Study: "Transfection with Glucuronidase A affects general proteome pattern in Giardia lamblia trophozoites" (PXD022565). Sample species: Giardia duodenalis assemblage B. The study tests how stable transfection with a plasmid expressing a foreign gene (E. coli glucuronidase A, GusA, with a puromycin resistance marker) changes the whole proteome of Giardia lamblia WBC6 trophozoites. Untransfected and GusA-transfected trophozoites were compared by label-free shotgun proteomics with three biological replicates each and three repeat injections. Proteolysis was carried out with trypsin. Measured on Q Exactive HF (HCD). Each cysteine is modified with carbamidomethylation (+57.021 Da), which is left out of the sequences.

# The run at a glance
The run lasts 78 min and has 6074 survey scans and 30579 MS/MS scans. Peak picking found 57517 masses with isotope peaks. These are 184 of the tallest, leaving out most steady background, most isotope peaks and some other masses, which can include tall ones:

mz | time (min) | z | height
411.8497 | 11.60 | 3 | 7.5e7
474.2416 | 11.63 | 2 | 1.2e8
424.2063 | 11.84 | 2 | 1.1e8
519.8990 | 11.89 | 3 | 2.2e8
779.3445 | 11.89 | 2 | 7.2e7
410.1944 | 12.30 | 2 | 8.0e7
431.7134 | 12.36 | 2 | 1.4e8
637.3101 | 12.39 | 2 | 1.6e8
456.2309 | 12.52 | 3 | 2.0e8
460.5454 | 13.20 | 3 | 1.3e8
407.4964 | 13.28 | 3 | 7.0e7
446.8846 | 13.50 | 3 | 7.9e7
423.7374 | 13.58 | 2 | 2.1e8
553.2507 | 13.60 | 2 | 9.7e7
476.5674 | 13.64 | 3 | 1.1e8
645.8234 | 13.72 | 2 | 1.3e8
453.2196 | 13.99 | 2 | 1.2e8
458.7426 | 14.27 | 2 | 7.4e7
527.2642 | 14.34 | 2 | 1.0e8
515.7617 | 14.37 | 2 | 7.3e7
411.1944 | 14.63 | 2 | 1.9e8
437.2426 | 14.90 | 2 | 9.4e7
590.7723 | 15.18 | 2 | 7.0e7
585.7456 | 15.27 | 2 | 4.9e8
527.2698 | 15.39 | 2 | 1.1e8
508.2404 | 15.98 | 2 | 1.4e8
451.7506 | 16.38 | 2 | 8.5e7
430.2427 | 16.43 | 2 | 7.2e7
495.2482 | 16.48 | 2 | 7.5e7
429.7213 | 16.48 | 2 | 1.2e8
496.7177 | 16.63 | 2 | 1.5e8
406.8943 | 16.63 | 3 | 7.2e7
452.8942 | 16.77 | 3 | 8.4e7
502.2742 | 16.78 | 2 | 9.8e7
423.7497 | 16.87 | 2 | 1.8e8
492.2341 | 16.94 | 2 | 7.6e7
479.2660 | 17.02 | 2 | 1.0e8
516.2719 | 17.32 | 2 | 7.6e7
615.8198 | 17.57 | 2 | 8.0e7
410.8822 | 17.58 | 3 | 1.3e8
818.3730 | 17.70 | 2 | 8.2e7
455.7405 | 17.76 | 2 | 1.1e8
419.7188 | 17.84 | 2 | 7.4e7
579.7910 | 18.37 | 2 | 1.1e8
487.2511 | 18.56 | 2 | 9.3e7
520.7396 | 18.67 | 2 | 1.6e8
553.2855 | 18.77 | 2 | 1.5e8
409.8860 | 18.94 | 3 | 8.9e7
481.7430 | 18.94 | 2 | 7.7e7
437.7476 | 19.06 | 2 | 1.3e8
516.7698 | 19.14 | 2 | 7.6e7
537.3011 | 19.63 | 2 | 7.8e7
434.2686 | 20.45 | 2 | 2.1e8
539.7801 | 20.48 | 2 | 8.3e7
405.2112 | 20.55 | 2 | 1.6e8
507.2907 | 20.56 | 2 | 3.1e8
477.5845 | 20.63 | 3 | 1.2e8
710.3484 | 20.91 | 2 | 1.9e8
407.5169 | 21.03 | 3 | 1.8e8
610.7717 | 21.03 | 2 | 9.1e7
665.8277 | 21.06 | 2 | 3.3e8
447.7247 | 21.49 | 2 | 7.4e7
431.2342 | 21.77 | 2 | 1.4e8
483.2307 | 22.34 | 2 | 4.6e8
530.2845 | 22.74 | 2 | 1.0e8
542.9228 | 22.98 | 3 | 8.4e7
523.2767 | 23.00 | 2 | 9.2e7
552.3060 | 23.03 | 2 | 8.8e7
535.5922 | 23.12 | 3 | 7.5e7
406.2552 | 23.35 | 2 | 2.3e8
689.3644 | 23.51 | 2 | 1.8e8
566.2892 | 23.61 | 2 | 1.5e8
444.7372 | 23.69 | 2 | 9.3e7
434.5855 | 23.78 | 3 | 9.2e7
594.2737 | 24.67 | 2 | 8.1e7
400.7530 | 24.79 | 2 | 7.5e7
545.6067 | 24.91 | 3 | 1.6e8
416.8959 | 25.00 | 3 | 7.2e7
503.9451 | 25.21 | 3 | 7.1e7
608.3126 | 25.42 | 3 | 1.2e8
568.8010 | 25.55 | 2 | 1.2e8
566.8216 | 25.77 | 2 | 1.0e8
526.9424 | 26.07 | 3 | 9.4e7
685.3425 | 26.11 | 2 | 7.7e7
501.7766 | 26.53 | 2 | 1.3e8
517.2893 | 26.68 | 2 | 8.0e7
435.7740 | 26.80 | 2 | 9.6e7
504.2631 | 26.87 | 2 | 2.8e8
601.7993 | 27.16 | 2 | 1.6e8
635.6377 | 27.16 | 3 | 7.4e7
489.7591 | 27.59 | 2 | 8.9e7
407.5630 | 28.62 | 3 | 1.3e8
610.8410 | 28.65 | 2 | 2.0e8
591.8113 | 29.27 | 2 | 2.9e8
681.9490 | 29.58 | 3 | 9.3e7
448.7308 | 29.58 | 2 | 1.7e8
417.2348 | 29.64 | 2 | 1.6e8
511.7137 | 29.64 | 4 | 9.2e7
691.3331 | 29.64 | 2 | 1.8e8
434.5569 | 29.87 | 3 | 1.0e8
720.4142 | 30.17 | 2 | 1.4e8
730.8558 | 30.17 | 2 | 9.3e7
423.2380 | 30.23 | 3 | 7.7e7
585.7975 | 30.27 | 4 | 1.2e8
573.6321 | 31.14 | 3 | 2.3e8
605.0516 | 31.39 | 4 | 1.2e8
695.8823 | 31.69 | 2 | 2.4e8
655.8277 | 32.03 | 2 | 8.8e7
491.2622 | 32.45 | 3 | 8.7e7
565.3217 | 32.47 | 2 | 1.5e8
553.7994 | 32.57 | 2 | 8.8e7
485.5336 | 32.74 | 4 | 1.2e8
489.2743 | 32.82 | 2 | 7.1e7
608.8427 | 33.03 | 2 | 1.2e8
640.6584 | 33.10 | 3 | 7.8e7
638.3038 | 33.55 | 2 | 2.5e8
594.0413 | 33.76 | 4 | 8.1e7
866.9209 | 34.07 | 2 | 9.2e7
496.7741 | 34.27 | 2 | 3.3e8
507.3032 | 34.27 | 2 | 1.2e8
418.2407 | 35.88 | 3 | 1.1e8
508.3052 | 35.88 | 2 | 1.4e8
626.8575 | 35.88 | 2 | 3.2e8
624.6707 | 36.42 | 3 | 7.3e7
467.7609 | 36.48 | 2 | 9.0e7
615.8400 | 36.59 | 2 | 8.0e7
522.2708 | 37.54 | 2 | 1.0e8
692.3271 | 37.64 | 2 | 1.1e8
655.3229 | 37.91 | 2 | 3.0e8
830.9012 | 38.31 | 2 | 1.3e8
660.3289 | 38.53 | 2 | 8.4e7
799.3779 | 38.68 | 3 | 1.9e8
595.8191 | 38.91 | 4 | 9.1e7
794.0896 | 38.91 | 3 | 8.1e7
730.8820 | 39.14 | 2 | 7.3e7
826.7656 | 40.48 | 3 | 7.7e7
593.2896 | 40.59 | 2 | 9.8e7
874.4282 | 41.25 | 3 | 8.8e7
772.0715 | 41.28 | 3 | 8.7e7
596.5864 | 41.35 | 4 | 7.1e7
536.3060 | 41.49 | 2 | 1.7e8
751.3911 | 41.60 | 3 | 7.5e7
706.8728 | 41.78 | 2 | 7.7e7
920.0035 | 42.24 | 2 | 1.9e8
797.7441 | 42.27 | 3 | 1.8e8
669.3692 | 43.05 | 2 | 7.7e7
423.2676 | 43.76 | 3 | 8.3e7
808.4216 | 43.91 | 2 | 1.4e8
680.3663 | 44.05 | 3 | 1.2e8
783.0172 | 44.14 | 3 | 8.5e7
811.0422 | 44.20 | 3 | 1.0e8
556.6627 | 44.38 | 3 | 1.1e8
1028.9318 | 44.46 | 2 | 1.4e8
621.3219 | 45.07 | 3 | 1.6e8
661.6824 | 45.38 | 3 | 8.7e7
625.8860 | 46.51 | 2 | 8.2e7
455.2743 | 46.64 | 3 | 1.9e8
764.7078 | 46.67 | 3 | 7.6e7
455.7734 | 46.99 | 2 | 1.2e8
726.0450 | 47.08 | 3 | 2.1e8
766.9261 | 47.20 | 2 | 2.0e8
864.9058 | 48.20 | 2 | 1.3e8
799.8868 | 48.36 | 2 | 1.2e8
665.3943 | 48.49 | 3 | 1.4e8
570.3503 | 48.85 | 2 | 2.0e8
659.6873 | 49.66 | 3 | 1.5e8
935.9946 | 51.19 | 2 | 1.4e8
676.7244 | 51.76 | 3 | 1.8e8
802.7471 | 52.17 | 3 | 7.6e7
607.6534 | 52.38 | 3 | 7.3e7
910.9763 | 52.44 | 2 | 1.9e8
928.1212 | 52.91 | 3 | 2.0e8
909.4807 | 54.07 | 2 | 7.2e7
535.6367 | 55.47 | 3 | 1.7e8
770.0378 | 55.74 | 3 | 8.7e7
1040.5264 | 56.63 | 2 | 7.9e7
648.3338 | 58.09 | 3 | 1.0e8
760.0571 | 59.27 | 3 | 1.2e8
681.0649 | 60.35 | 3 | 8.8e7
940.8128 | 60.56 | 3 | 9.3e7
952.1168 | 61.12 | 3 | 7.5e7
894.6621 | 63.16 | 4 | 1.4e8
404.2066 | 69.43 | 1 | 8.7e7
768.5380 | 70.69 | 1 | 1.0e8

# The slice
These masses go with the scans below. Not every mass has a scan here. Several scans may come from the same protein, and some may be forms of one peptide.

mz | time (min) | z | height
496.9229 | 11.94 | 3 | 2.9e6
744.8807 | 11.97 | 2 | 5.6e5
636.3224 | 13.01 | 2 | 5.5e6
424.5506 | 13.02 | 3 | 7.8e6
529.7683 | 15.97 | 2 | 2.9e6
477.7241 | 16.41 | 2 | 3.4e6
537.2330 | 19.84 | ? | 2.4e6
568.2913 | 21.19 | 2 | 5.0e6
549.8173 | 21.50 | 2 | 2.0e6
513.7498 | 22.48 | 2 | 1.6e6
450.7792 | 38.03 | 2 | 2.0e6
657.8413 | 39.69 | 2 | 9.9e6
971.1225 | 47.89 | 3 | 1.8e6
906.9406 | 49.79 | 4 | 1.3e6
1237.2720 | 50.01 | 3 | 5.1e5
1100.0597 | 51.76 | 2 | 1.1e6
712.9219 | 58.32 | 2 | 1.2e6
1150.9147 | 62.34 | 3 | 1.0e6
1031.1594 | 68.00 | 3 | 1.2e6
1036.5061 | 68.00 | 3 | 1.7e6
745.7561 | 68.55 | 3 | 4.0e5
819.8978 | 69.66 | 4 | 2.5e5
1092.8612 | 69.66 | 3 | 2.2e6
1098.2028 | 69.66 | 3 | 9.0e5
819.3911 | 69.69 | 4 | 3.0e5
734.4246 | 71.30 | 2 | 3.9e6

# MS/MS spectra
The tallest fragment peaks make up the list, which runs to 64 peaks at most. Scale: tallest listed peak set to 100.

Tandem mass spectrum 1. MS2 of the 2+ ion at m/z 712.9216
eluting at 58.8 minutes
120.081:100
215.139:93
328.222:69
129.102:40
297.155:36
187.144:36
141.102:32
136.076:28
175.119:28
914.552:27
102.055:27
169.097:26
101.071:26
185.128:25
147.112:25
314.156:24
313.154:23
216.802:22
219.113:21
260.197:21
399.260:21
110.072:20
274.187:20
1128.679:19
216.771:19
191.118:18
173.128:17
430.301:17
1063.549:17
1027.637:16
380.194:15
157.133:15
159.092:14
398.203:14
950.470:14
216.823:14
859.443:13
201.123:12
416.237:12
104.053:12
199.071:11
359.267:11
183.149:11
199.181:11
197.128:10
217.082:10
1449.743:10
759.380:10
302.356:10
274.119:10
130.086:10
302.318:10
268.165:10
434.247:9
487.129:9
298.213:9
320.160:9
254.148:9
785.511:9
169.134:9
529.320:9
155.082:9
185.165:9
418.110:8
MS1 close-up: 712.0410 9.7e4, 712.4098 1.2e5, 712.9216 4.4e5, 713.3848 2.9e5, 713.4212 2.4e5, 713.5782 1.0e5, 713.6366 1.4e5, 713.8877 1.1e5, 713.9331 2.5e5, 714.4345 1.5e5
Best candidate: PAQTIEELIAVIK (prob. 99%)
Fragment matches: 129.102 is y1-H2O; 297.155 is b3; 141.102 is a2; 914.552 is y8; 102.055 is Imm-E; 169.097 is b2; 101.071 is Imm-Q; 147.112 is y1; 260.197 is y2; 1128.679 is y10; 430.301 is y4; 1027.637 is y9; 380.194 is b4-H2O; 398.203 is b4; 359.267 is y3; 130.086 is y1-NH3; 298.213 is internal LIA; 785.511 is y7

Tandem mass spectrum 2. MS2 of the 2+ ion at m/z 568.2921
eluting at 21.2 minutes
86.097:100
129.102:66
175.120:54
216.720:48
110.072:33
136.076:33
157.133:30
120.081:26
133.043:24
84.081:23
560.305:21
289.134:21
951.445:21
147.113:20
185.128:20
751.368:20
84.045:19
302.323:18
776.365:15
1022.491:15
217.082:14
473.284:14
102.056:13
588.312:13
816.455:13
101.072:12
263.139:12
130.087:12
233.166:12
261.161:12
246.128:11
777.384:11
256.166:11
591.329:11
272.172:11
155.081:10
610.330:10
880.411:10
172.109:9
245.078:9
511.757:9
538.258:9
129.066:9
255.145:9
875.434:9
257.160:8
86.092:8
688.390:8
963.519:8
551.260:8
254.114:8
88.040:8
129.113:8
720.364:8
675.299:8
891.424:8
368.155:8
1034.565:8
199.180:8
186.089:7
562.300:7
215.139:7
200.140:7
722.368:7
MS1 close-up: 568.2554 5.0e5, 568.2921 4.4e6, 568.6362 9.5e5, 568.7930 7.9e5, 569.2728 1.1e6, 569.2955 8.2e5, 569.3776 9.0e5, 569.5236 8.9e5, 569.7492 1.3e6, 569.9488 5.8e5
Best candidate: IAAEYDAQVR (prob. 99%)
Fragment matches: 86.097 is Imm-L/I; 175.120 is y1; 136.076 is Imm-Y; 157.133 is a2; 951.445 is y8; 185.128 is b2; 751.368 is y6; 84.045 is Imm-E-H2O; 1022.491 is y9; 473.284 is y4; 102.056 is Imm-E; 588.312 is y5; 101.072 is Imm-Q; 256.166 is b3; 880.411 is y7; 511.757 is y9++; 257.160 is y2-NH3; 88.040 is Imm-D; 129.113 is Imm-R

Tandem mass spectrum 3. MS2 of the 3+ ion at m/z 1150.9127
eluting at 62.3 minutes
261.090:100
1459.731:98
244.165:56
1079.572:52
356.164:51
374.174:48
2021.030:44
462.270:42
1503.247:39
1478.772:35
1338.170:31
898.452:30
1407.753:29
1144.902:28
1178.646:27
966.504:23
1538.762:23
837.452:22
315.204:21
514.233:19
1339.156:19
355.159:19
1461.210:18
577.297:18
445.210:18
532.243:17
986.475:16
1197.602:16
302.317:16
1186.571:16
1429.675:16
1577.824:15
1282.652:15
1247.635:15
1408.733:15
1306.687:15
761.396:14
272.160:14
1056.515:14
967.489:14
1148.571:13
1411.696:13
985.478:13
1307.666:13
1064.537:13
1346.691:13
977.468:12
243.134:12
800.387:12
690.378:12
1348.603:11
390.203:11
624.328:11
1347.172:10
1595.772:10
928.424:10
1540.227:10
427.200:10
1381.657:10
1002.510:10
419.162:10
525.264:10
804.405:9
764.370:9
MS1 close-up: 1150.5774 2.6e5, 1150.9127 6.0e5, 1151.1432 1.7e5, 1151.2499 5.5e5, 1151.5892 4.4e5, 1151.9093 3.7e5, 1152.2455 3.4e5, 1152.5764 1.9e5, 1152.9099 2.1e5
Best candidate: EMLASPEQAVVHHPCSVVATQVLEFLDFAPK at M+1 (prob. 99%)
Fragment matches: 261.090 is b2; 1459.731 is y26++; 244.165 is y2; 1079.572 is y9; 356.164 is b3-H2O; 374.174 is b3; 2021.030 is y18; 462.270 is y4; 1503.247 is y27++; 1478.772 is y13; 1338.170 is y24-NH3++; 1407.753 is y12; 1144.902 is precursor-NH3+++; 1178.646 is y10; 966.504 is y8; 1538.762 is y28++; 837.452 is y7; 315.204 is y3; 514.233 is b5-H2O; 355.159 is internal PEQ; 577.297 is y5; 445.210 is b4; 532.243 is b5; 986.475 is b18++; 1197.602 is y21++; 1429.675 is b13; 1282.652 is y23++; 1306.687 is y11; 272.160 is internal LAS; 1056.515 is b10; 1411.696 is b13-H2O; 1346.691 is y24++; 977.468 is b18-H2O++; 243.134 is internal LE; 690.378 is y6; 390.203 is internal LEF; 928.424 is b17-NH3++; 427.200 is b4-H2O; 1002.510 is y18-NH3++; 525.264 is internal PEQAV

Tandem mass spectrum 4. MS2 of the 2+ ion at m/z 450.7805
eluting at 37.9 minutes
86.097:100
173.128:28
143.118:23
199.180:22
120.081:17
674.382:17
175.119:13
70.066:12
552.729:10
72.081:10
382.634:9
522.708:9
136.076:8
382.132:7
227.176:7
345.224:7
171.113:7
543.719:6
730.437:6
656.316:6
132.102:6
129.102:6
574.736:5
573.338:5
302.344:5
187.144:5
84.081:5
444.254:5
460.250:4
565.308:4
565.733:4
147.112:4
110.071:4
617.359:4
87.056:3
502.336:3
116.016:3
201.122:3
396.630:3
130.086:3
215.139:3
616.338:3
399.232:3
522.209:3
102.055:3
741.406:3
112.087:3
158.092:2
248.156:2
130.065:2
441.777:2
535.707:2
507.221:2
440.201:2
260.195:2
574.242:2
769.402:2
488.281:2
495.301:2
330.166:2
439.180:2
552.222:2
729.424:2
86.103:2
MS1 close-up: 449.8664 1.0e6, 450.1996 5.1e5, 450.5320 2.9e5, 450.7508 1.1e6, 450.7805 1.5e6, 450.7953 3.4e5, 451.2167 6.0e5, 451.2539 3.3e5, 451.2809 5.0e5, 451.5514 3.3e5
Best candidate: LLTLDGLR (prob. 99%)
Fragment matches: 86.097 is Imm-L/I; 199.180 is a2; 674.382 is y6; 175.119 is y1; 227.176 is b2; 345.224 is y3; 573.338 is y5; 460.250 is y4; 112.087 is Imm-R-NH3; 158.092 is y1-NH3; 441.777 is precursor-H2O++; 330.166 is internal TLD

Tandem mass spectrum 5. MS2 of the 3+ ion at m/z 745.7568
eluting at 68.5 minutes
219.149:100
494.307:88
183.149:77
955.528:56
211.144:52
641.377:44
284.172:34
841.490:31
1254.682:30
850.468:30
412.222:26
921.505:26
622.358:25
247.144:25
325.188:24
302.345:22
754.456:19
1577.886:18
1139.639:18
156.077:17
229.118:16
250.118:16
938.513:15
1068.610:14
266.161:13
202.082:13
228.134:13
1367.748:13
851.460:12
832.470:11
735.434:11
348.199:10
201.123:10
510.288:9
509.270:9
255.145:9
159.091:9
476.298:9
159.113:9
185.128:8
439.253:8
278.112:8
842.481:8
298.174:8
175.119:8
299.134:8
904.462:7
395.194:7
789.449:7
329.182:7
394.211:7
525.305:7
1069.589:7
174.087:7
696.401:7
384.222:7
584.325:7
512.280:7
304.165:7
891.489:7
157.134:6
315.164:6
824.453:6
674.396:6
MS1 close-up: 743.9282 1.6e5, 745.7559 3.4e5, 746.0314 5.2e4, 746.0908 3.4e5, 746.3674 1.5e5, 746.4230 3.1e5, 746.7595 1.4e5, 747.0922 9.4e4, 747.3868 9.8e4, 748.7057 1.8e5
Best candidate: FVPINSPLLDAINSLFPLHK (prob. 99%)
Fragment matches: 219.149 is a2; 494.307 is y4; 183.149 is internal PI-CO; 955.528 is y8; 211.144 is internal PI; 641.377 is y5; 284.172 is y2; 841.490 is y7; 1254.682 is y11; 850.468 is b8-H2O; 247.144 is b2; 325.188 is internal PIN; 754.456 is y6; 1577.886 is y14; 1139.639 is y10; 229.118 is internal LD; 938.513 is y8-NH3; 1068.610 is y9; 266.161 is y2-H2O; 202.082 is internal NS; 228.134 is internal IN; 1367.748 is y12; 851.460 is b8-NH3; 348.199 is internal PLH; 201.123 is internal SL; 510.288 is internal PLLDA; 509.270 is internal PINSP; 476.298 is y4-H2O; 185.128 is internal AI; 439.253 is internal PLLD; 298.174 is internal SPL; 299.134 is internal NSP; 789.449 is y14++; 174.087 is internal NS-CO; 157.134 is internal AI-CO; 315.164 is internal INS; 824.453 is y7-NH3

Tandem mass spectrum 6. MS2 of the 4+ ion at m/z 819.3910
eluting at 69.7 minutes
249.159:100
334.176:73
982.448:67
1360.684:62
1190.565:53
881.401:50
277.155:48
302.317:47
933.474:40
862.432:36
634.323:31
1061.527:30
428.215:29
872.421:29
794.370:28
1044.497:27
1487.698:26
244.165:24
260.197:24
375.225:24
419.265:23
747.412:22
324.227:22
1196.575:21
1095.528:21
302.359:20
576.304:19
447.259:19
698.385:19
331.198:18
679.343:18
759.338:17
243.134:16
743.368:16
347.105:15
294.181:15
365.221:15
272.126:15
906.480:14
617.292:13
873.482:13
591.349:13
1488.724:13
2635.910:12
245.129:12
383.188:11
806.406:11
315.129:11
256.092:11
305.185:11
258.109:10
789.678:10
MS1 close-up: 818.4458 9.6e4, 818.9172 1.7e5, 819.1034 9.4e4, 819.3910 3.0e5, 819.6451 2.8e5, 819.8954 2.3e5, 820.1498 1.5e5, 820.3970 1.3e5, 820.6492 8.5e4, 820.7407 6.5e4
Best candidate: AAEGVAMELVDCAFPLLSGFTLTSDNAEAFK (prob. 90%)
Fragment matches: 982.448 is y9; 881.401 is y8; 277.155 is y2-NH3; 428.215 is b5; 872.421 is b9; 794.370 is y7; 1487.698 is y14; 324.227 is internal PLL; 1196.575 is y11; 1095.528 is y10; 679.343 is y6; 759.338 is b8; 347.105 is internal DCA; 294.181 is y2; 365.221 is y3; 272.126 is b3; 315.129 is internal NAE; 258.109 is internal AEG
Probably mixed in: YLGLEQADICVDIK (2+), giving 260.197 is y2; 334.176 is b3; 375.225 is y3; 447.259 is b4; 576.304 is b5; 634.323 is y5; 747.412 is y6; 862.432 is y7; 933.474 is y8; 1061.527 is y9; 1360.684 is y12

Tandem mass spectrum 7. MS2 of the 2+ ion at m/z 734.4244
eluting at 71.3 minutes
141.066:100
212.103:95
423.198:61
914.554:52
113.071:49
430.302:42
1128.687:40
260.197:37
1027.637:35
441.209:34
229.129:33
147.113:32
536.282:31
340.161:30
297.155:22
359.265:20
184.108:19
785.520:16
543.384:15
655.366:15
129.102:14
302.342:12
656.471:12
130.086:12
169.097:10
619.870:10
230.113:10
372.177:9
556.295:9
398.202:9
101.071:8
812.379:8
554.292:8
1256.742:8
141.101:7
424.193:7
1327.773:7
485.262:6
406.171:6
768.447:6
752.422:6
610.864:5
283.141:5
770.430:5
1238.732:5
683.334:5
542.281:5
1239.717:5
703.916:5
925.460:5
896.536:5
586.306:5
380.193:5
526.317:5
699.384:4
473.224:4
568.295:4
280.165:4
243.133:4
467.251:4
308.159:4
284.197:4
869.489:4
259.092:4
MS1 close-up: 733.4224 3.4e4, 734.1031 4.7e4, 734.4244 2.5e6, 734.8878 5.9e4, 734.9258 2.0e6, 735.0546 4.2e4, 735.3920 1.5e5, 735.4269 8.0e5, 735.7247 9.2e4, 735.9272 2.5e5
Relative to scan 1, the neutral mass is about 43.01 Da heavier. Recurring here: scan 1's y1, y2, y3, y4, y8, y9 and y10. Shifted by that mass: scan 1's b2 to 212.103, b3 to 340.161, b4 to 441.209.
Best candidate: (+43.01)-PAQTIEELIAVIK (prob. 80%)
Fragment matches: 141.066 is b1; 212.103 is b2; 423.198 is b4-H2O; 914.554 is y8; 113.071 is a1; 430.302 is y4; 1128.687 is y10; 260.197 is y2; 1027.637 is y9; 441.209 is b4; 147.113 is y1; 536.282 is b5-H2O; 340.161 is b3; 359.265 is y3; 184.108 is a2; 543.384 is y5; 129.102 is y1-H2O; 656.471 is y6; 130.086 is y1-NH3; 619.870 is y11-H2O++; 230.113 is internal QT; 372.177 is internal IEE; 101.071 is Imm-Q; 812.379 is b7; 554.292 is b5; 1256.742 is y11; 1327.773 is y12; 485.262 is internal IEEL; 1238.732 is y11-H2O; 683.334 is b6; 1239.717 is y11-NH3; 925.460 is b8; 896.536 is y8-H2O; 473.224 is internal TIEE; 243.133 is internal IE; 284.197 is internal IAV; 259.092 is internal EE

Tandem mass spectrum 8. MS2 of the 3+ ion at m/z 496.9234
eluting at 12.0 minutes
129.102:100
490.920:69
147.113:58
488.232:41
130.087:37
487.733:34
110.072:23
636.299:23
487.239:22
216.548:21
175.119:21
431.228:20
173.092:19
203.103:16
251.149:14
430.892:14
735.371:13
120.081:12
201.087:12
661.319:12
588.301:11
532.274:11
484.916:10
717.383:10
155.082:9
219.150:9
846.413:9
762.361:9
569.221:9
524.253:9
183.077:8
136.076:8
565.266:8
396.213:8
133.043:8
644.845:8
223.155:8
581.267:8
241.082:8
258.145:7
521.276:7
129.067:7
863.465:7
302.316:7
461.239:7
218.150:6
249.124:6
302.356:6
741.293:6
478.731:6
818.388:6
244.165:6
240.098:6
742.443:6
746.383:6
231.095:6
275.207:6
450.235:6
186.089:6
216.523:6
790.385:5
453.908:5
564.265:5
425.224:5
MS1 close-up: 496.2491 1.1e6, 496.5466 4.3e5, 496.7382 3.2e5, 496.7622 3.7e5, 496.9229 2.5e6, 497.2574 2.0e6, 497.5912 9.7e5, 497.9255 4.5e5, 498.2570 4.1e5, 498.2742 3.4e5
Best candidate: EALKKEEEANAEK (prob. 99%)
Fragment matches: 129.102 is y1-H2O; 490.920 is precursor-H2O+++; 147.113 is y1; 130.087 is y1-NH3; 173.092 is a2; 201.087 is b2; 661.319 is y6; 588.301 is y10++; 532.274 is y5; 524.253 is y9++; 183.077 is b2-H2O; 644.845 is y11++; 258.145 is y2-H2O; 461.239 is y4; 453.908 is y12+++

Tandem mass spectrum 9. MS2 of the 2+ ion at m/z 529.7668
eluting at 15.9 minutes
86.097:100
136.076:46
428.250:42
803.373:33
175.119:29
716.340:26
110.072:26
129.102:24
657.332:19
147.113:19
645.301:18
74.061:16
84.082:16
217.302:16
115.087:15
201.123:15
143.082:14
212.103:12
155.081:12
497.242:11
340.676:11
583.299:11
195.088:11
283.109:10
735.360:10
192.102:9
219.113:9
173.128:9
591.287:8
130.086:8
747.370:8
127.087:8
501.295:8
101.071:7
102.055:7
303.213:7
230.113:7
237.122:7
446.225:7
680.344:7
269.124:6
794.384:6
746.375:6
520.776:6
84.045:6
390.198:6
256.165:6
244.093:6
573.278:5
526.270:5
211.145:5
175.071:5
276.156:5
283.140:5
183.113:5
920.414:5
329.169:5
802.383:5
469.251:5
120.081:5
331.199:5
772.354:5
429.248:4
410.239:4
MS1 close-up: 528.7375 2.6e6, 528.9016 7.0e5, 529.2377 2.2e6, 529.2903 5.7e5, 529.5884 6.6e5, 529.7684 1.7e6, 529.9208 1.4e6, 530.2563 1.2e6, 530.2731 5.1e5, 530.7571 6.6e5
Best candidate: AALSAGCPPSK (prob. 99%)
Fragment matches: 86.097 is Imm-L/I; 428.250 is y4; 803.373 is y8; 716.340 is y7; 129.102 is y1-H2O; 147.113 is y1; 645.301 is y6; 84.082 is Imm-K-NH3; 115.087 is a2; 143.082 is b2; 130.086 is y1-NH3; 256.165 is b3; 331.199 is y3; 410.239 is y4-H2O

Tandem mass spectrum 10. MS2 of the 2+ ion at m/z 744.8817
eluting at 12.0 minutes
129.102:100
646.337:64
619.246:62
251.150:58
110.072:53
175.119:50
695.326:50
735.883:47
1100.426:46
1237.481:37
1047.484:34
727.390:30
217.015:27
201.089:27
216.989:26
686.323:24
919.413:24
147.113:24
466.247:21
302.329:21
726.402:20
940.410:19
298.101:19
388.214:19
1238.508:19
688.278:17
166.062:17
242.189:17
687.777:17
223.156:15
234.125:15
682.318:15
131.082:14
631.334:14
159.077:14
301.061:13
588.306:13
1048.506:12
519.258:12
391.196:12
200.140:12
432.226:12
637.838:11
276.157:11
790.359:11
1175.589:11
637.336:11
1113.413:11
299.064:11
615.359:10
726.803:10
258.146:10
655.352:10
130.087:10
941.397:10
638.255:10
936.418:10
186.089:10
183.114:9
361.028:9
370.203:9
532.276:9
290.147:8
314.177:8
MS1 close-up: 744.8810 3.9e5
The same neutral mass as scan 8, in a different charge state and at about the same time. The peaks in common include that scan's b2, y1, y5 and y10++.
Best candidate: EALKKEEEANAEK (prob. 99%)
Fragment matches: 129.102 is y1-H2O; 735.883 is precursor-H2O++; 1047.484 is y9; 201.089 is b2; 919.413 is y8; 147.113 is y1; 588.306 is y10++; 276.157 is y2; 790.359 is y7; 1175.589 is y10; 258.146 is y2-H2O; 130.087 is y1-NH3; 532.276 is y5; 314.177 is b3

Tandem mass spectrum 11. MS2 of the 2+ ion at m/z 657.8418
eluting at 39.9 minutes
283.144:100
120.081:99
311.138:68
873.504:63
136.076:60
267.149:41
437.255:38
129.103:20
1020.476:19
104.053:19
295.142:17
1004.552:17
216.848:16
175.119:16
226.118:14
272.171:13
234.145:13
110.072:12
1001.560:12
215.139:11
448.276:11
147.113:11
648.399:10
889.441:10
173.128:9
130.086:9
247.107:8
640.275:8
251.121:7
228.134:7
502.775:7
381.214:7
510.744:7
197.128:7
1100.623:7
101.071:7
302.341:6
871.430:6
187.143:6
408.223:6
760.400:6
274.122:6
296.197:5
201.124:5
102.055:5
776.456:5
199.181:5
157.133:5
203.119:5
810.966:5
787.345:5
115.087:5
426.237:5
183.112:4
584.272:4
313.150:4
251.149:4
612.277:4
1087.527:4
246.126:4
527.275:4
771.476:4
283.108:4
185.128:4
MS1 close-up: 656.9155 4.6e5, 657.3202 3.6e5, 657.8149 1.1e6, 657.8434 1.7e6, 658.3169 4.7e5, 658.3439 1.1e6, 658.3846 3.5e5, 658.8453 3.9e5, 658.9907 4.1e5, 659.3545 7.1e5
Best candidate: YFMPQSITLSK (prob. 99%)
Fragment matches: 283.144 is a2; 120.081 is Imm-F; 311.138 is b2; 873.504 is y8; 136.076 is Imm-Y; 437.255 is y8++; 129.103 is y1-H2O; 104.053 is Imm-M; 1004.552 is y9; 226.118 is internal PQ; 234.145 is y2; 215.139 is internal IT; 448.276 is y4; 147.113 is y1; 648.399 is y6; 173.128 is internal SI-CO; 130.086 is y1-NH3; 502.775 is y9++; 197.128 is internal IT-H2O; 101.071 is Imm-Q; 187.143 is internal IT-CO; 201.124 is internal SI; 776.456 is y7; 426.237 is internal PQSI; 183.112 is internal SI-H2O; 313.150 is internal PQS
Probably mixed in: FFMEEHLFSK (2+), giving 295.142 is b2; 381.214 is y3; 760.400 is y6; 889.441 is y7; 1020.476 is y8

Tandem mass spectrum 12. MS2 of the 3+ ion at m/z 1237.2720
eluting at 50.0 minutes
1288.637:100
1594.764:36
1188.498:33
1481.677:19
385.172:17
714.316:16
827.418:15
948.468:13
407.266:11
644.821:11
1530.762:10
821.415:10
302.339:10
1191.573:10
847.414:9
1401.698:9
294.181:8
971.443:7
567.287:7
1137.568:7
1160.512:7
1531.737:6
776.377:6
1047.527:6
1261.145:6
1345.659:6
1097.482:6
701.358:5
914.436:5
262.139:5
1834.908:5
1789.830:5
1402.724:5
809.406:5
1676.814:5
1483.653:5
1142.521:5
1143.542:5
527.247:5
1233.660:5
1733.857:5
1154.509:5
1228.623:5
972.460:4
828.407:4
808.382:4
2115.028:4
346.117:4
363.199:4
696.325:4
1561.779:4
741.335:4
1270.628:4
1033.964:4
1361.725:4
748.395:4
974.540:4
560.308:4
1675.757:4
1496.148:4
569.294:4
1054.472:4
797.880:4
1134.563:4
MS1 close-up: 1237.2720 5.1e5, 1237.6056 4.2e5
Best candidate: LADEIEHYGCPPVLPTADSLELPGSVTASENAIDK at M+1 (prob. 90%)
Fragment matches: 1288.637 is y13; 1594.764 is b14; 1188.498 is b10; 1481.677 is b13; 385.172 is internal PTAD; 948.468 is y9; 407.266 is internal PPVL; 644.821 is y13++; 1530.762 is y15; 1191.573 is y12; 847.414 is y8; 1401.698 is y14; 294.181 is internal PPV; 971.443 is b8; 776.377 is y7; 1047.527 is y10; 1261.145 is y25++; 701.358 is y14++; 914.436 is y18-H2O++; 262.139 is y2; 1789.830 is y34-NH3++; 808.382 is b7; 2115.028 is y21; 741.335 is b13++; 1270.628 is y13-H2O; 560.308 is y5; 797.880 is b14++; 1134.563 is y11

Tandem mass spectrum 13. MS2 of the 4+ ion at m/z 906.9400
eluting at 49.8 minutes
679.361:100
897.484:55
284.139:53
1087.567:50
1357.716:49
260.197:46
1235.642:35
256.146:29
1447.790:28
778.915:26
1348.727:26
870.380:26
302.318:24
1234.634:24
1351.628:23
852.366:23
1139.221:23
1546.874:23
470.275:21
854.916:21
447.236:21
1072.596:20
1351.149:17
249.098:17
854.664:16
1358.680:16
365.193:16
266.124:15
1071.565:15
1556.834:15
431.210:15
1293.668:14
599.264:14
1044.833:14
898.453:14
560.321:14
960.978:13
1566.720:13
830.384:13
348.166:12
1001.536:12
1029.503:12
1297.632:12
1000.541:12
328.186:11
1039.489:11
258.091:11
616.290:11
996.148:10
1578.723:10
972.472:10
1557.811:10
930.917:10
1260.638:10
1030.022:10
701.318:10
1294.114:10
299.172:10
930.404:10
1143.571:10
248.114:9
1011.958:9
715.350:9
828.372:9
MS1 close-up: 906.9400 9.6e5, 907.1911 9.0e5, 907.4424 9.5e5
Best candidate: AHPWFANVDWNDLHSYNPPFKPNVSSEVDLK at M+1 (prob. 80%)
Fragment matches: 1087.567 is y10; 260.197 is y2; 778.915 is y14++; 1139.221 is y29+++; 854.916 is y29++++ isotope; 1351.149 is y23++; 854.664 is y29++++; 1556.834 is y14; 1044.833 is y27+++; 960.978 is y17++; 1566.720 is b13; 1029.503 is y18++; 1143.571 is y20++

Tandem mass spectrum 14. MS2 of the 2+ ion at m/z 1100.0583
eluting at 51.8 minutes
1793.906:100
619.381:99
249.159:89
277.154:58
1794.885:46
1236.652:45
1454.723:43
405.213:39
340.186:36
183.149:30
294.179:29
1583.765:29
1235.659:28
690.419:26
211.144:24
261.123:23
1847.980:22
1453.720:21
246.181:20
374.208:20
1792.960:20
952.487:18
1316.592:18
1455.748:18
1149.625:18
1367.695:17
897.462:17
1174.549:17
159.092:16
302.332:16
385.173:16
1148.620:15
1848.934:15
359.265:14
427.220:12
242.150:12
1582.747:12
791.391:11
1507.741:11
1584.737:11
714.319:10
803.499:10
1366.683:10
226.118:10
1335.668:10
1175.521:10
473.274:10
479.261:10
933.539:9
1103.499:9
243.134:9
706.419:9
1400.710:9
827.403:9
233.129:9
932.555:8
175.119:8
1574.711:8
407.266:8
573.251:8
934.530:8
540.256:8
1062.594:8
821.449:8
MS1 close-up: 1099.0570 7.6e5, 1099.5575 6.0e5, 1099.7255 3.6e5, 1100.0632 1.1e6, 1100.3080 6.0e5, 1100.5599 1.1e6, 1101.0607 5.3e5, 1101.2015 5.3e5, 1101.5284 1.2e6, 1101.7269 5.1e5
Best candidate: YLQPLESMSSEELAPYIVK at M+2 (prob. 99%)
Fragment matches: 619.381 is y5; 249.159 is a2; 277.154 is b2; 1236.652 is y11 isotope; 1454.723 is y13 isotope; 405.213 is b3; 340.186 is internal PLE; 1235.659 is y11; 690.419 is y6; 1453.720 is y13; 246.181 is y2; 374.208 is internal PYI; 1149.625 is y10 isotope; 1367.695 is y12 isotope; 1148.620 is y10; 359.265 is y3; 427.220 is internal PLES; 803.499 is y7; 1366.683 is y12; 473.274 is internal PYIV; 932.555 is y8

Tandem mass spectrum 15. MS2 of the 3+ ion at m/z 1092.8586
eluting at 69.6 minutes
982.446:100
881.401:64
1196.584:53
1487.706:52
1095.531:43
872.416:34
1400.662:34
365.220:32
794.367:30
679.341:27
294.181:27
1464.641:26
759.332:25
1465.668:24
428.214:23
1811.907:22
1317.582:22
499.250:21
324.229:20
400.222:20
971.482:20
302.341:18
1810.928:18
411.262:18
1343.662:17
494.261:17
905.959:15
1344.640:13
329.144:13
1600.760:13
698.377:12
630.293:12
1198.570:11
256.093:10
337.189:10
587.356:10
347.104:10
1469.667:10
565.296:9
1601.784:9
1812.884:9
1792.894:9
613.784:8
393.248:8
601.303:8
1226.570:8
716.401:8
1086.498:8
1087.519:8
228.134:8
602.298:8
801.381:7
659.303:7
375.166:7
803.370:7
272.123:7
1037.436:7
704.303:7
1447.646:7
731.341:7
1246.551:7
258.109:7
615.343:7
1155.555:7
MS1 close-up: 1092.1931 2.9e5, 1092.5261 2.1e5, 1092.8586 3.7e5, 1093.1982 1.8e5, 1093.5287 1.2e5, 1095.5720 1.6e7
Best candidate: AAEGVAMELVDCAFPLLSGFTLTSDNAEAFK at M+2 (prob. 99%)
Fragment matches: 982.446 is y9; 881.401 is y8; 1196.584 is y11; 1487.706 is y14; 1095.531 is y10; 872.416 is b9; 1400.662 is y13; 365.220 is y3; 794.367 is y7; 679.341 is y6; 294.181 is y2; 1464.641 is b14; 759.332 is b8; 428.214 is b5; 1317.582 is b13; 499.250 is b6; 324.229 is internal PLL; 971.482 is b10; 1810.928 is y17; 411.262 is internal PLLS; 1343.662 is y12; 494.261 is y4; 905.959 is y17++; 329.144 is b4; 1600.760 is y15; 630.293 is b7; 347.104 is internal DCA; 1469.667 is y14-H2O; 565.296 is y5; 1792.894 is y17-H2O; 1086.498 is b11; 228.134 is internal GVA; 602.298 is a7; 272.123 is b3; 731.341 is a8; 1246.551 is b12; 258.109 is internal AEG

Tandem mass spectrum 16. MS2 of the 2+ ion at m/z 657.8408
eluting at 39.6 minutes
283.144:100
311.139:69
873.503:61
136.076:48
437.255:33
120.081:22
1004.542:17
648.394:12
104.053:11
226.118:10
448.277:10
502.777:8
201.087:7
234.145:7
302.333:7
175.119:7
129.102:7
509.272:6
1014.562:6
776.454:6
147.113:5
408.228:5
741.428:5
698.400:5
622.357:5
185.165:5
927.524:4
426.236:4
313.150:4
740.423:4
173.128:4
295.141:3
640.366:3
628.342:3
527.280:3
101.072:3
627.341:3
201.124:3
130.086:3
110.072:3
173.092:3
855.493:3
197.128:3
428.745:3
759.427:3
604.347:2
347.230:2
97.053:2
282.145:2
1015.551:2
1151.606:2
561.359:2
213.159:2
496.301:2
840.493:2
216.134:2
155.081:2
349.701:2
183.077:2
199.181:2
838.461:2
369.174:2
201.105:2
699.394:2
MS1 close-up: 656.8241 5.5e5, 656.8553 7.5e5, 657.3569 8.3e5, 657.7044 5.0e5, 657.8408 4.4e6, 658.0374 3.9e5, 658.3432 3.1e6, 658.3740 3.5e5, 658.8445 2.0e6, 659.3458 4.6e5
The same precursor as scan 11 and at about the same time. The peaks in common include that scan's y2, y4, y6, y7, y8, y8++, y9 and y9++.
Best candidate: YFMPQSITLSK (prob. 99%)
Fragment matches: 283.144 is a2; 311.139 is b2; 873.503 is y8; 136.076 is Imm-Y; 437.255 is y8++; 120.081 is Imm-F; 1004.542 is y9; 648.394 is y6; 104.053 is Imm-M; 226.118 is internal PQ; 448.277 is y4; 502.777 is y9++; 234.145 is y2; 129.102 is y1-H2O; 776.454 is y7; 147.113 is y1; 426.236 is internal PQSI; 313.150 is internal PQS; 173.128 is internal SI-CO; 295.141 is internal PQS-H2O; 640.366 is internal PQSITL; 527.280 is internal PQSIT; 101.072 is Imm-Q; 201.124 is internal SI; 130.086 is y1-NH3; 855.493 is y8-H2O; 428.745 is y8-NH3++; 759.427 is y7-NH3; 347.230 is y3; 1151.606 is y10; 561.359 is y5; 216.134 is y2-H2O

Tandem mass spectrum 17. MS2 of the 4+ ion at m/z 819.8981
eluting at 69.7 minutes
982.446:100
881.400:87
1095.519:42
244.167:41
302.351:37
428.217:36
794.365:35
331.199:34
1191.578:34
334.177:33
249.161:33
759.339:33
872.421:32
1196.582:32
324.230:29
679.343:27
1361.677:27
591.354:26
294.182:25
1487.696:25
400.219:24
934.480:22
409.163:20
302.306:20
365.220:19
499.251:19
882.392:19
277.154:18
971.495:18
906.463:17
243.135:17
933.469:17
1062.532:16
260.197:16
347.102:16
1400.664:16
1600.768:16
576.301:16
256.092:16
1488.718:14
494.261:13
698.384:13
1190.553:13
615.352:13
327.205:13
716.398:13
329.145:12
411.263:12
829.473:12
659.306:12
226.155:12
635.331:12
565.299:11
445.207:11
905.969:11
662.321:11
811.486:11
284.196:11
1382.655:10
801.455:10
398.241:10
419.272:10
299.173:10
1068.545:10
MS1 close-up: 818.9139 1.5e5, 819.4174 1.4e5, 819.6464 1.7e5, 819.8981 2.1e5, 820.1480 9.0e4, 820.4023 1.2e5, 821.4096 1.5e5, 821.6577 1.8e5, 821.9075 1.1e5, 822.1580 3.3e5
Best candidate: AAEGVAMELVDCAFPLLSGFTLTSDNAEAFK at M+2 (prob. 99%)
Fragment matches: 982.446 is y9; 881.400 is y8; 1095.519 is y10; 428.217 is b5; 794.365 is y7; 759.339 is b8; 872.421 is b9; 1196.582 is y11; 324.230 is internal PLL; 679.343 is y6; 294.182 is y2; 1487.696 is y14; 400.219 is a5; 365.220 is y3; 499.251 is b6; 277.154 is y2-NH3; 971.495 is b10; 906.463 is y17++ isotope; 243.135 is internal EL; 347.102 is internal DCA; 1400.664 is y13; 1600.768 is y15; 494.261 is y4; 615.352 is internal PLLSGF; 329.145 is b4; 411.263 is internal PLLS; 565.299 is y5; 905.969 is y17++; 662.321 is y6-NH3; 1382.655 is y13-H2O

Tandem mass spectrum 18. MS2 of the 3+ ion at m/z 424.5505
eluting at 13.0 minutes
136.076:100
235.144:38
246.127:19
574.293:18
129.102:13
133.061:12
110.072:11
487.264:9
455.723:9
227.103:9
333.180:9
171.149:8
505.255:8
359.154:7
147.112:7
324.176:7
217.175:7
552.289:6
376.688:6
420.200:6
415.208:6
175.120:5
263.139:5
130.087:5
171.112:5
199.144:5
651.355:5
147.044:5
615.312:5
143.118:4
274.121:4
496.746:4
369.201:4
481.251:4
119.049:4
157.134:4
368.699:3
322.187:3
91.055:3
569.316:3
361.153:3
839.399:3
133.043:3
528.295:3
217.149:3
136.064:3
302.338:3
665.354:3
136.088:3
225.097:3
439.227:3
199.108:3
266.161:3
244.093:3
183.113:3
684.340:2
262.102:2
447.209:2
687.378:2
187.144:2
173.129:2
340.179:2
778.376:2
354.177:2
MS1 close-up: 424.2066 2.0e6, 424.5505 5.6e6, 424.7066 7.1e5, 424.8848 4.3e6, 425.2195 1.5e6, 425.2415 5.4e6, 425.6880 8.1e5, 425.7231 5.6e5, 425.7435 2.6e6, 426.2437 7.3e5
Best candidate: YVVASHKQPEN (prob. 99%)
Fragment matches: 136.076 is Imm-Y; 235.144 is a2; 133.061 is y1; 110.072 is Imm-H; 455.723 is y8++; 227.103 is internal PE; 171.149 is internal VV-CO; 505.255 is y9++; 359.154 is y3; 376.688 is y6++; 420.200 is y7++; 263.139 is b2; 171.112 is internal VA; 199.144 is internal VV; 615.312 is y5; 143.118 is internal VA-CO; 496.746 is y9-NH3++; 481.251 is internal SHKQ; 839.399 is y7; 225.097 is internal SH; 199.108 is internal PE-CO; 266.161 is internal HK; 244.093 is y2-H2O; 262.102 is y2; 447.209 is y8-NH3++

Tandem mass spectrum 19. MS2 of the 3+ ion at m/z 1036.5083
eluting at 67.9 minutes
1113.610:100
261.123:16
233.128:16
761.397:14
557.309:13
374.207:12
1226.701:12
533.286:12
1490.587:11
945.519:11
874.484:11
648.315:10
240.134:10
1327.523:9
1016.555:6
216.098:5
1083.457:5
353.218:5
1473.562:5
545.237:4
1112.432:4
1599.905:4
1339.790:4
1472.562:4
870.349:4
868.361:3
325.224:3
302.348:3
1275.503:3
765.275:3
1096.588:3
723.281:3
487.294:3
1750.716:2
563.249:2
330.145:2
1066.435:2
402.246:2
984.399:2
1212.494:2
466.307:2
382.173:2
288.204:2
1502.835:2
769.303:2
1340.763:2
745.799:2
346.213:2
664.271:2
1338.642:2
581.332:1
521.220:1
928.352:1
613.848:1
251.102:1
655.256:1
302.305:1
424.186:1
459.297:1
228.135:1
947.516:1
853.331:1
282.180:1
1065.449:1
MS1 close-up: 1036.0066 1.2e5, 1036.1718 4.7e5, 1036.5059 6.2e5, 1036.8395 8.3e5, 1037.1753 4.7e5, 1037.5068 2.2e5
Best candidate: TNPSYCFNVEDYP(+15.99)YLLPAALLDMNLR at M+2 (prob. 90%)
Fragment matches: 1113.610 is y10; 761.397 is y6; 557.309 is y10++; 1226.701 is y11; 533.286 is y4; 1490.587 is b12; 945.519 is y8; 874.484 is y7; 648.315 is y5; 240.134 is internal PAA; 1327.523 is b11; 1016.555 is y9; 216.098 is b2; 1083.457 is b9; 353.218 is internal LPAA; 1473.562 is b12-NH3; 545.237 is b5-H2O; 1339.790 is y12; 1472.562 is b12-H2O; 870.349 is b7; 1096.588 is y10-NH3; 723.281 is b6; 487.294 is internal YLLP; 563.249 is b5; 1066.435 is b9-NH3; 402.246 is y3; 984.399 is b8; 1212.494 is b10; 466.307 is internal PAALL; 382.173 is b4-H2O; 288.204 is y2; 1502.835 is y13; 769.303 is internal PSYCFN; 581.332 is internal PAALLD; 521.220 is internal CFNV; 613.848 is y11++; 251.102 is internal SY; 655.256 is internal PSYCF; 228.135 is internal NL; 853.331 is b7-NH3; 282.180 is internal LPA; 1065.449 is b9-H2O

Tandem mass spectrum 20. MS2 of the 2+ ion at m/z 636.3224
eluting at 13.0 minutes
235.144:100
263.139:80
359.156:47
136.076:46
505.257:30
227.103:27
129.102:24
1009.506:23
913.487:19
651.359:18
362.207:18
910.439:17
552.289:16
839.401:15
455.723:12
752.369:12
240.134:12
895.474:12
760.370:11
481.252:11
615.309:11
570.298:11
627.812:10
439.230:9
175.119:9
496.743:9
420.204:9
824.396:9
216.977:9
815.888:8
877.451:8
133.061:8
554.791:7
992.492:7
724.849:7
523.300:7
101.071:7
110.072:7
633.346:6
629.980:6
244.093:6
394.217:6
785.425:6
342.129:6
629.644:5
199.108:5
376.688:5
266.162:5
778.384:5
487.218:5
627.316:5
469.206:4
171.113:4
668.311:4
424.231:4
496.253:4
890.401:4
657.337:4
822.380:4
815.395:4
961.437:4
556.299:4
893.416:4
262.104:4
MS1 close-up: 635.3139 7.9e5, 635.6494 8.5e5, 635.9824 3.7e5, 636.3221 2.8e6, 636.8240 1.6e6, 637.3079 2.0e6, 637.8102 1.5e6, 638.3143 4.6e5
Same neutral mass as scan 18, at another charge and at about the same time. Recurring here: that scan's y2, y3, y5, y6++, y7, y7++, y8++ and y9++.
Best candidate: YVVASHKQPEN (prob. 99%)
Fragment matches: 235.144 is a2; 263.139 is b2; 359.156 is y3; 136.076 is Imm-Y; 505.257 is y9++; 227.103 is internal PE; 1009.506 is y9; 913.487 is b8; 362.207 is b3; 910.439 is y8; 839.401 is y7; 455.723 is y8++; 752.369 is y6; 895.474 is b8-H2O; 481.252 is internal SHKQ; 615.309 is y5; 570.298 is b10++; 627.812 is precursor-NH3++; 496.743 is y9-NH3++; 420.204 is y7++; 133.061 is y1; 554.791 is y10++; 101.071 is Imm-Q; 110.072 is Imm-H; 244.093 is y2-H2O; 394.217 is internal HKQ; 785.425 is b7; 342.129 is y3-NH3; 199.108 is internal PE-CO; 376.688 is y6++; 266.162 is internal HK; 487.218 is y4; 627.316 is precursor-H2O++; 469.206 is y4-H2O; 171.113 is internal VA; 424.231 is internal ASHK; 496.253 is y9-H2O++; 657.337 is b6; 822.380 is y7-NH3; 893.416 is y8-NH3; 262.104 is y2

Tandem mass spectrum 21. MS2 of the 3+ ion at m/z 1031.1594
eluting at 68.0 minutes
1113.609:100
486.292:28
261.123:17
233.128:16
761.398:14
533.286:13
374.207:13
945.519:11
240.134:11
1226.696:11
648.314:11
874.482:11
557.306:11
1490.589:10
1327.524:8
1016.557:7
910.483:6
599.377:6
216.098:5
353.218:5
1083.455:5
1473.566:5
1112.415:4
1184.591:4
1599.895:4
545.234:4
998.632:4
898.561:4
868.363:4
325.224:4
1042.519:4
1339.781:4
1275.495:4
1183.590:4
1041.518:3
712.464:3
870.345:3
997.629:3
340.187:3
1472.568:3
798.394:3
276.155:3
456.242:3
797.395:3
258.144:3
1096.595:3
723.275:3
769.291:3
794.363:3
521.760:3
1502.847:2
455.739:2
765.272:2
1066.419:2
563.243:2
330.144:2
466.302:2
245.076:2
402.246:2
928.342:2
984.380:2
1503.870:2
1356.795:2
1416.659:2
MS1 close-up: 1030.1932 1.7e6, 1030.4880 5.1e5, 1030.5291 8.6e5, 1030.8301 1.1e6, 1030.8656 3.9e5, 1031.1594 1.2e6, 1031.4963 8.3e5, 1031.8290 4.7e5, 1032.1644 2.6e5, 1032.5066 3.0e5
Best candidate: TNPSYCFNVEDYPYLLPAALLDMNLR at M+2 (prob. 99%)
Fragment matches: 1113.609 is y10; 261.123 is internal YP; 233.128 is internal YP-CO; 761.398 is y6; 533.286 is y4; 374.207 is internal PYL; 945.519 is y8; 240.134 is internal PAA; 1226.696 is y11; 648.314 is y5; 874.482 is y7; 557.306 is y10++; 1490.589 is b12; 1327.524 is b11; 1016.557 is y9; 216.098 is b2; 353.218 is internal LPAA; 1083.455 is b9; 1473.566 is b12-NH3; 1599.895 is y14; 545.234 is b5-H2O; 1339.781 is y12; 870.345 is b7; 1472.568 is b12-H2O; 723.275 is b6; 1502.847 is y13; 563.243 is b5; 466.302 is internal PAALL; 245.076 is internal ED; 402.246 is y3; 984.380 is b8

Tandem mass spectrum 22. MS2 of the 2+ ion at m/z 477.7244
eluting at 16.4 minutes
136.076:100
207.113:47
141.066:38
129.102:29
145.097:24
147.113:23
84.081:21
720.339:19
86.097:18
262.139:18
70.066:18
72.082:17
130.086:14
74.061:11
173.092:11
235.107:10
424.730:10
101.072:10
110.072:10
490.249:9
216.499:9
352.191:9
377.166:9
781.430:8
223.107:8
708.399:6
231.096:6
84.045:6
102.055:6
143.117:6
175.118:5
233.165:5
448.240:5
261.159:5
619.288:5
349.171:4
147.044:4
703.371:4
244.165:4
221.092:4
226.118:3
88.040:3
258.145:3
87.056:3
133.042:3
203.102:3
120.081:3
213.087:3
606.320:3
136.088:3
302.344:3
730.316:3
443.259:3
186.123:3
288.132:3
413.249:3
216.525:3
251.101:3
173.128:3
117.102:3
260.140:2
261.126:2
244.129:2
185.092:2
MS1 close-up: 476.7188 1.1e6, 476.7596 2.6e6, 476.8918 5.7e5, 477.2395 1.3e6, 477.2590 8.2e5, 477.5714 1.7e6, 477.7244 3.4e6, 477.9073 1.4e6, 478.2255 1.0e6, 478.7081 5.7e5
Best candidate: AYTEIDDK (prob. 99%)
Fragment matches: 136.076 is Imm-Y; 207.113 is a2; 129.102 is y1-H2O; 147.113 is y1; 84.081 is Imm-K-NH3; 720.339 is y6; 86.097 is Imm-L/I; 262.139 is y2; 130.086 is y1-NH3; 74.061 is Imm-T; 235.107 is b2; 490.249 is y4; 377.166 is y3; 231.096 is internal TE; 84.045 is Imm-E-H2O; 102.055 is Imm-E; 619.288 is y5; 88.040 is Imm-D; 203.102 is internal TE-CO; 213.087 is internal TE-H2O; 244.129 is y2-H2O

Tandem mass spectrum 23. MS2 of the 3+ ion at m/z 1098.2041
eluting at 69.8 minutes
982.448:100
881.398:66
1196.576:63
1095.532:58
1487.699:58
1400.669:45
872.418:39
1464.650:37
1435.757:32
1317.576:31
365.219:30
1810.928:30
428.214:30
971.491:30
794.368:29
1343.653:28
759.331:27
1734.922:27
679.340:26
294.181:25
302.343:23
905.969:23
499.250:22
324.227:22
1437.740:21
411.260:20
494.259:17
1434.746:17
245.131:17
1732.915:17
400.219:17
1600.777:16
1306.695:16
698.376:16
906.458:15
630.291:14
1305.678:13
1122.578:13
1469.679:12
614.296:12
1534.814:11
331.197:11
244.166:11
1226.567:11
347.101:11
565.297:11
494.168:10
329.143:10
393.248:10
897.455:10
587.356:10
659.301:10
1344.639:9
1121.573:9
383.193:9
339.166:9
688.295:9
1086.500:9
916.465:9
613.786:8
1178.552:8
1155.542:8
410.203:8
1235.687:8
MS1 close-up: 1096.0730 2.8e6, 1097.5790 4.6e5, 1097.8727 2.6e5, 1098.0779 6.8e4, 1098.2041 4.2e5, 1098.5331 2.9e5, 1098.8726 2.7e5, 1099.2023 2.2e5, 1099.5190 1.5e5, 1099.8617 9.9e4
Best candidate: AAEGVAMELVDCAFP(+15.99)LLSGFTLTSDNAEAFK at M+2 (prob. 90%)
Fragment matches: 982.448 is y9; 881.398 is y8; 1196.576 is y11; 1095.532 is y10; 1487.699 is y14; 1400.669 is y13; 872.418 is b9; 1464.650 is b14; 1317.576 is b13; 365.219 is y3; 428.214 is b5; 971.491 is b10; 794.368 is y7; 1343.653 is y12; 759.331 is b8; 679.340 is y6; 294.181 is y2; 499.250 is b6; 494.259 is y4; 400.219 is a5; 1600.777 is y15; 630.291 is b7; 1469.679 is y14-H2O; 347.101 is internal DCA; 565.297 is y5; 494.168 is internal DCAF; 329.143 is b4; 1086.500 is b11; 410.203 is b5-H2O

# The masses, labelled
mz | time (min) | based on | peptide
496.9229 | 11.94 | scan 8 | EALKKEEEANAEK
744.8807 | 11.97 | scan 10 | EALKKEEEANAEK
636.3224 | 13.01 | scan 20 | YVVASHKQPEN
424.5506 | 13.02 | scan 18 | YVVASHKQPEN
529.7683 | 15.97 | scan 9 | AALSAGCPPSK
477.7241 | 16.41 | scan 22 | AYTEIDDK
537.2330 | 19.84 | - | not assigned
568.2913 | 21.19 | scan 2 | IAAEYDAQVR
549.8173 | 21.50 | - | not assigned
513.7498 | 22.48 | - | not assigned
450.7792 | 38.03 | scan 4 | LLTLDGLR
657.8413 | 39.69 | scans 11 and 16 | YFMPQSITLSK
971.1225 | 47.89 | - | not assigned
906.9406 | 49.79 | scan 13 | AHPWFANVDWNDLHSYNPPFKPNVSSEVDLK at M+1 (uncertain)
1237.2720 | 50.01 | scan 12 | LADEIEHYGCPPVLPTADSLELPGSVTASENAIDK at M+1
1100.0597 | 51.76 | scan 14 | YLQPLESMSSEELAPYIVK at M+2
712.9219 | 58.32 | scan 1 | PAQTIEELIAVIK
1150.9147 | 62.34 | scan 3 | EMLASPEQAVVHHPCSVVATQVLEFLDFAPK at M+1
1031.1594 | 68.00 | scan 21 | TNPSYCFNVEDYPYLLPAALLDMNLR at M+2
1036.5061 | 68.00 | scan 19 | TNPSYCFNVEDYP(+15.99)YLLPAALLDMNLR at M+2
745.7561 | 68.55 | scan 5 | FVPINSPLLDAINSLFPLHK
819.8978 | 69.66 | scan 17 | AAEGVAMELVDCAFPLLSGFTLTSDNAEAFK at M+2
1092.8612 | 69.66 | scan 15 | AAEGVAMELVDCAFPLLSGFTLTSDNAEAFK at M+2
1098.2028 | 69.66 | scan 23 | AAEGVAMELVDCAFP(+15.99)LLSGFTLTSDNAEAFK at M+2
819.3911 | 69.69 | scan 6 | AAEGVAMELVDCAFPLLSGFTLTSDNAEAFK
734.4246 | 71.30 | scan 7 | (+43.01)-PAQTIEELIAVIK (uncertain)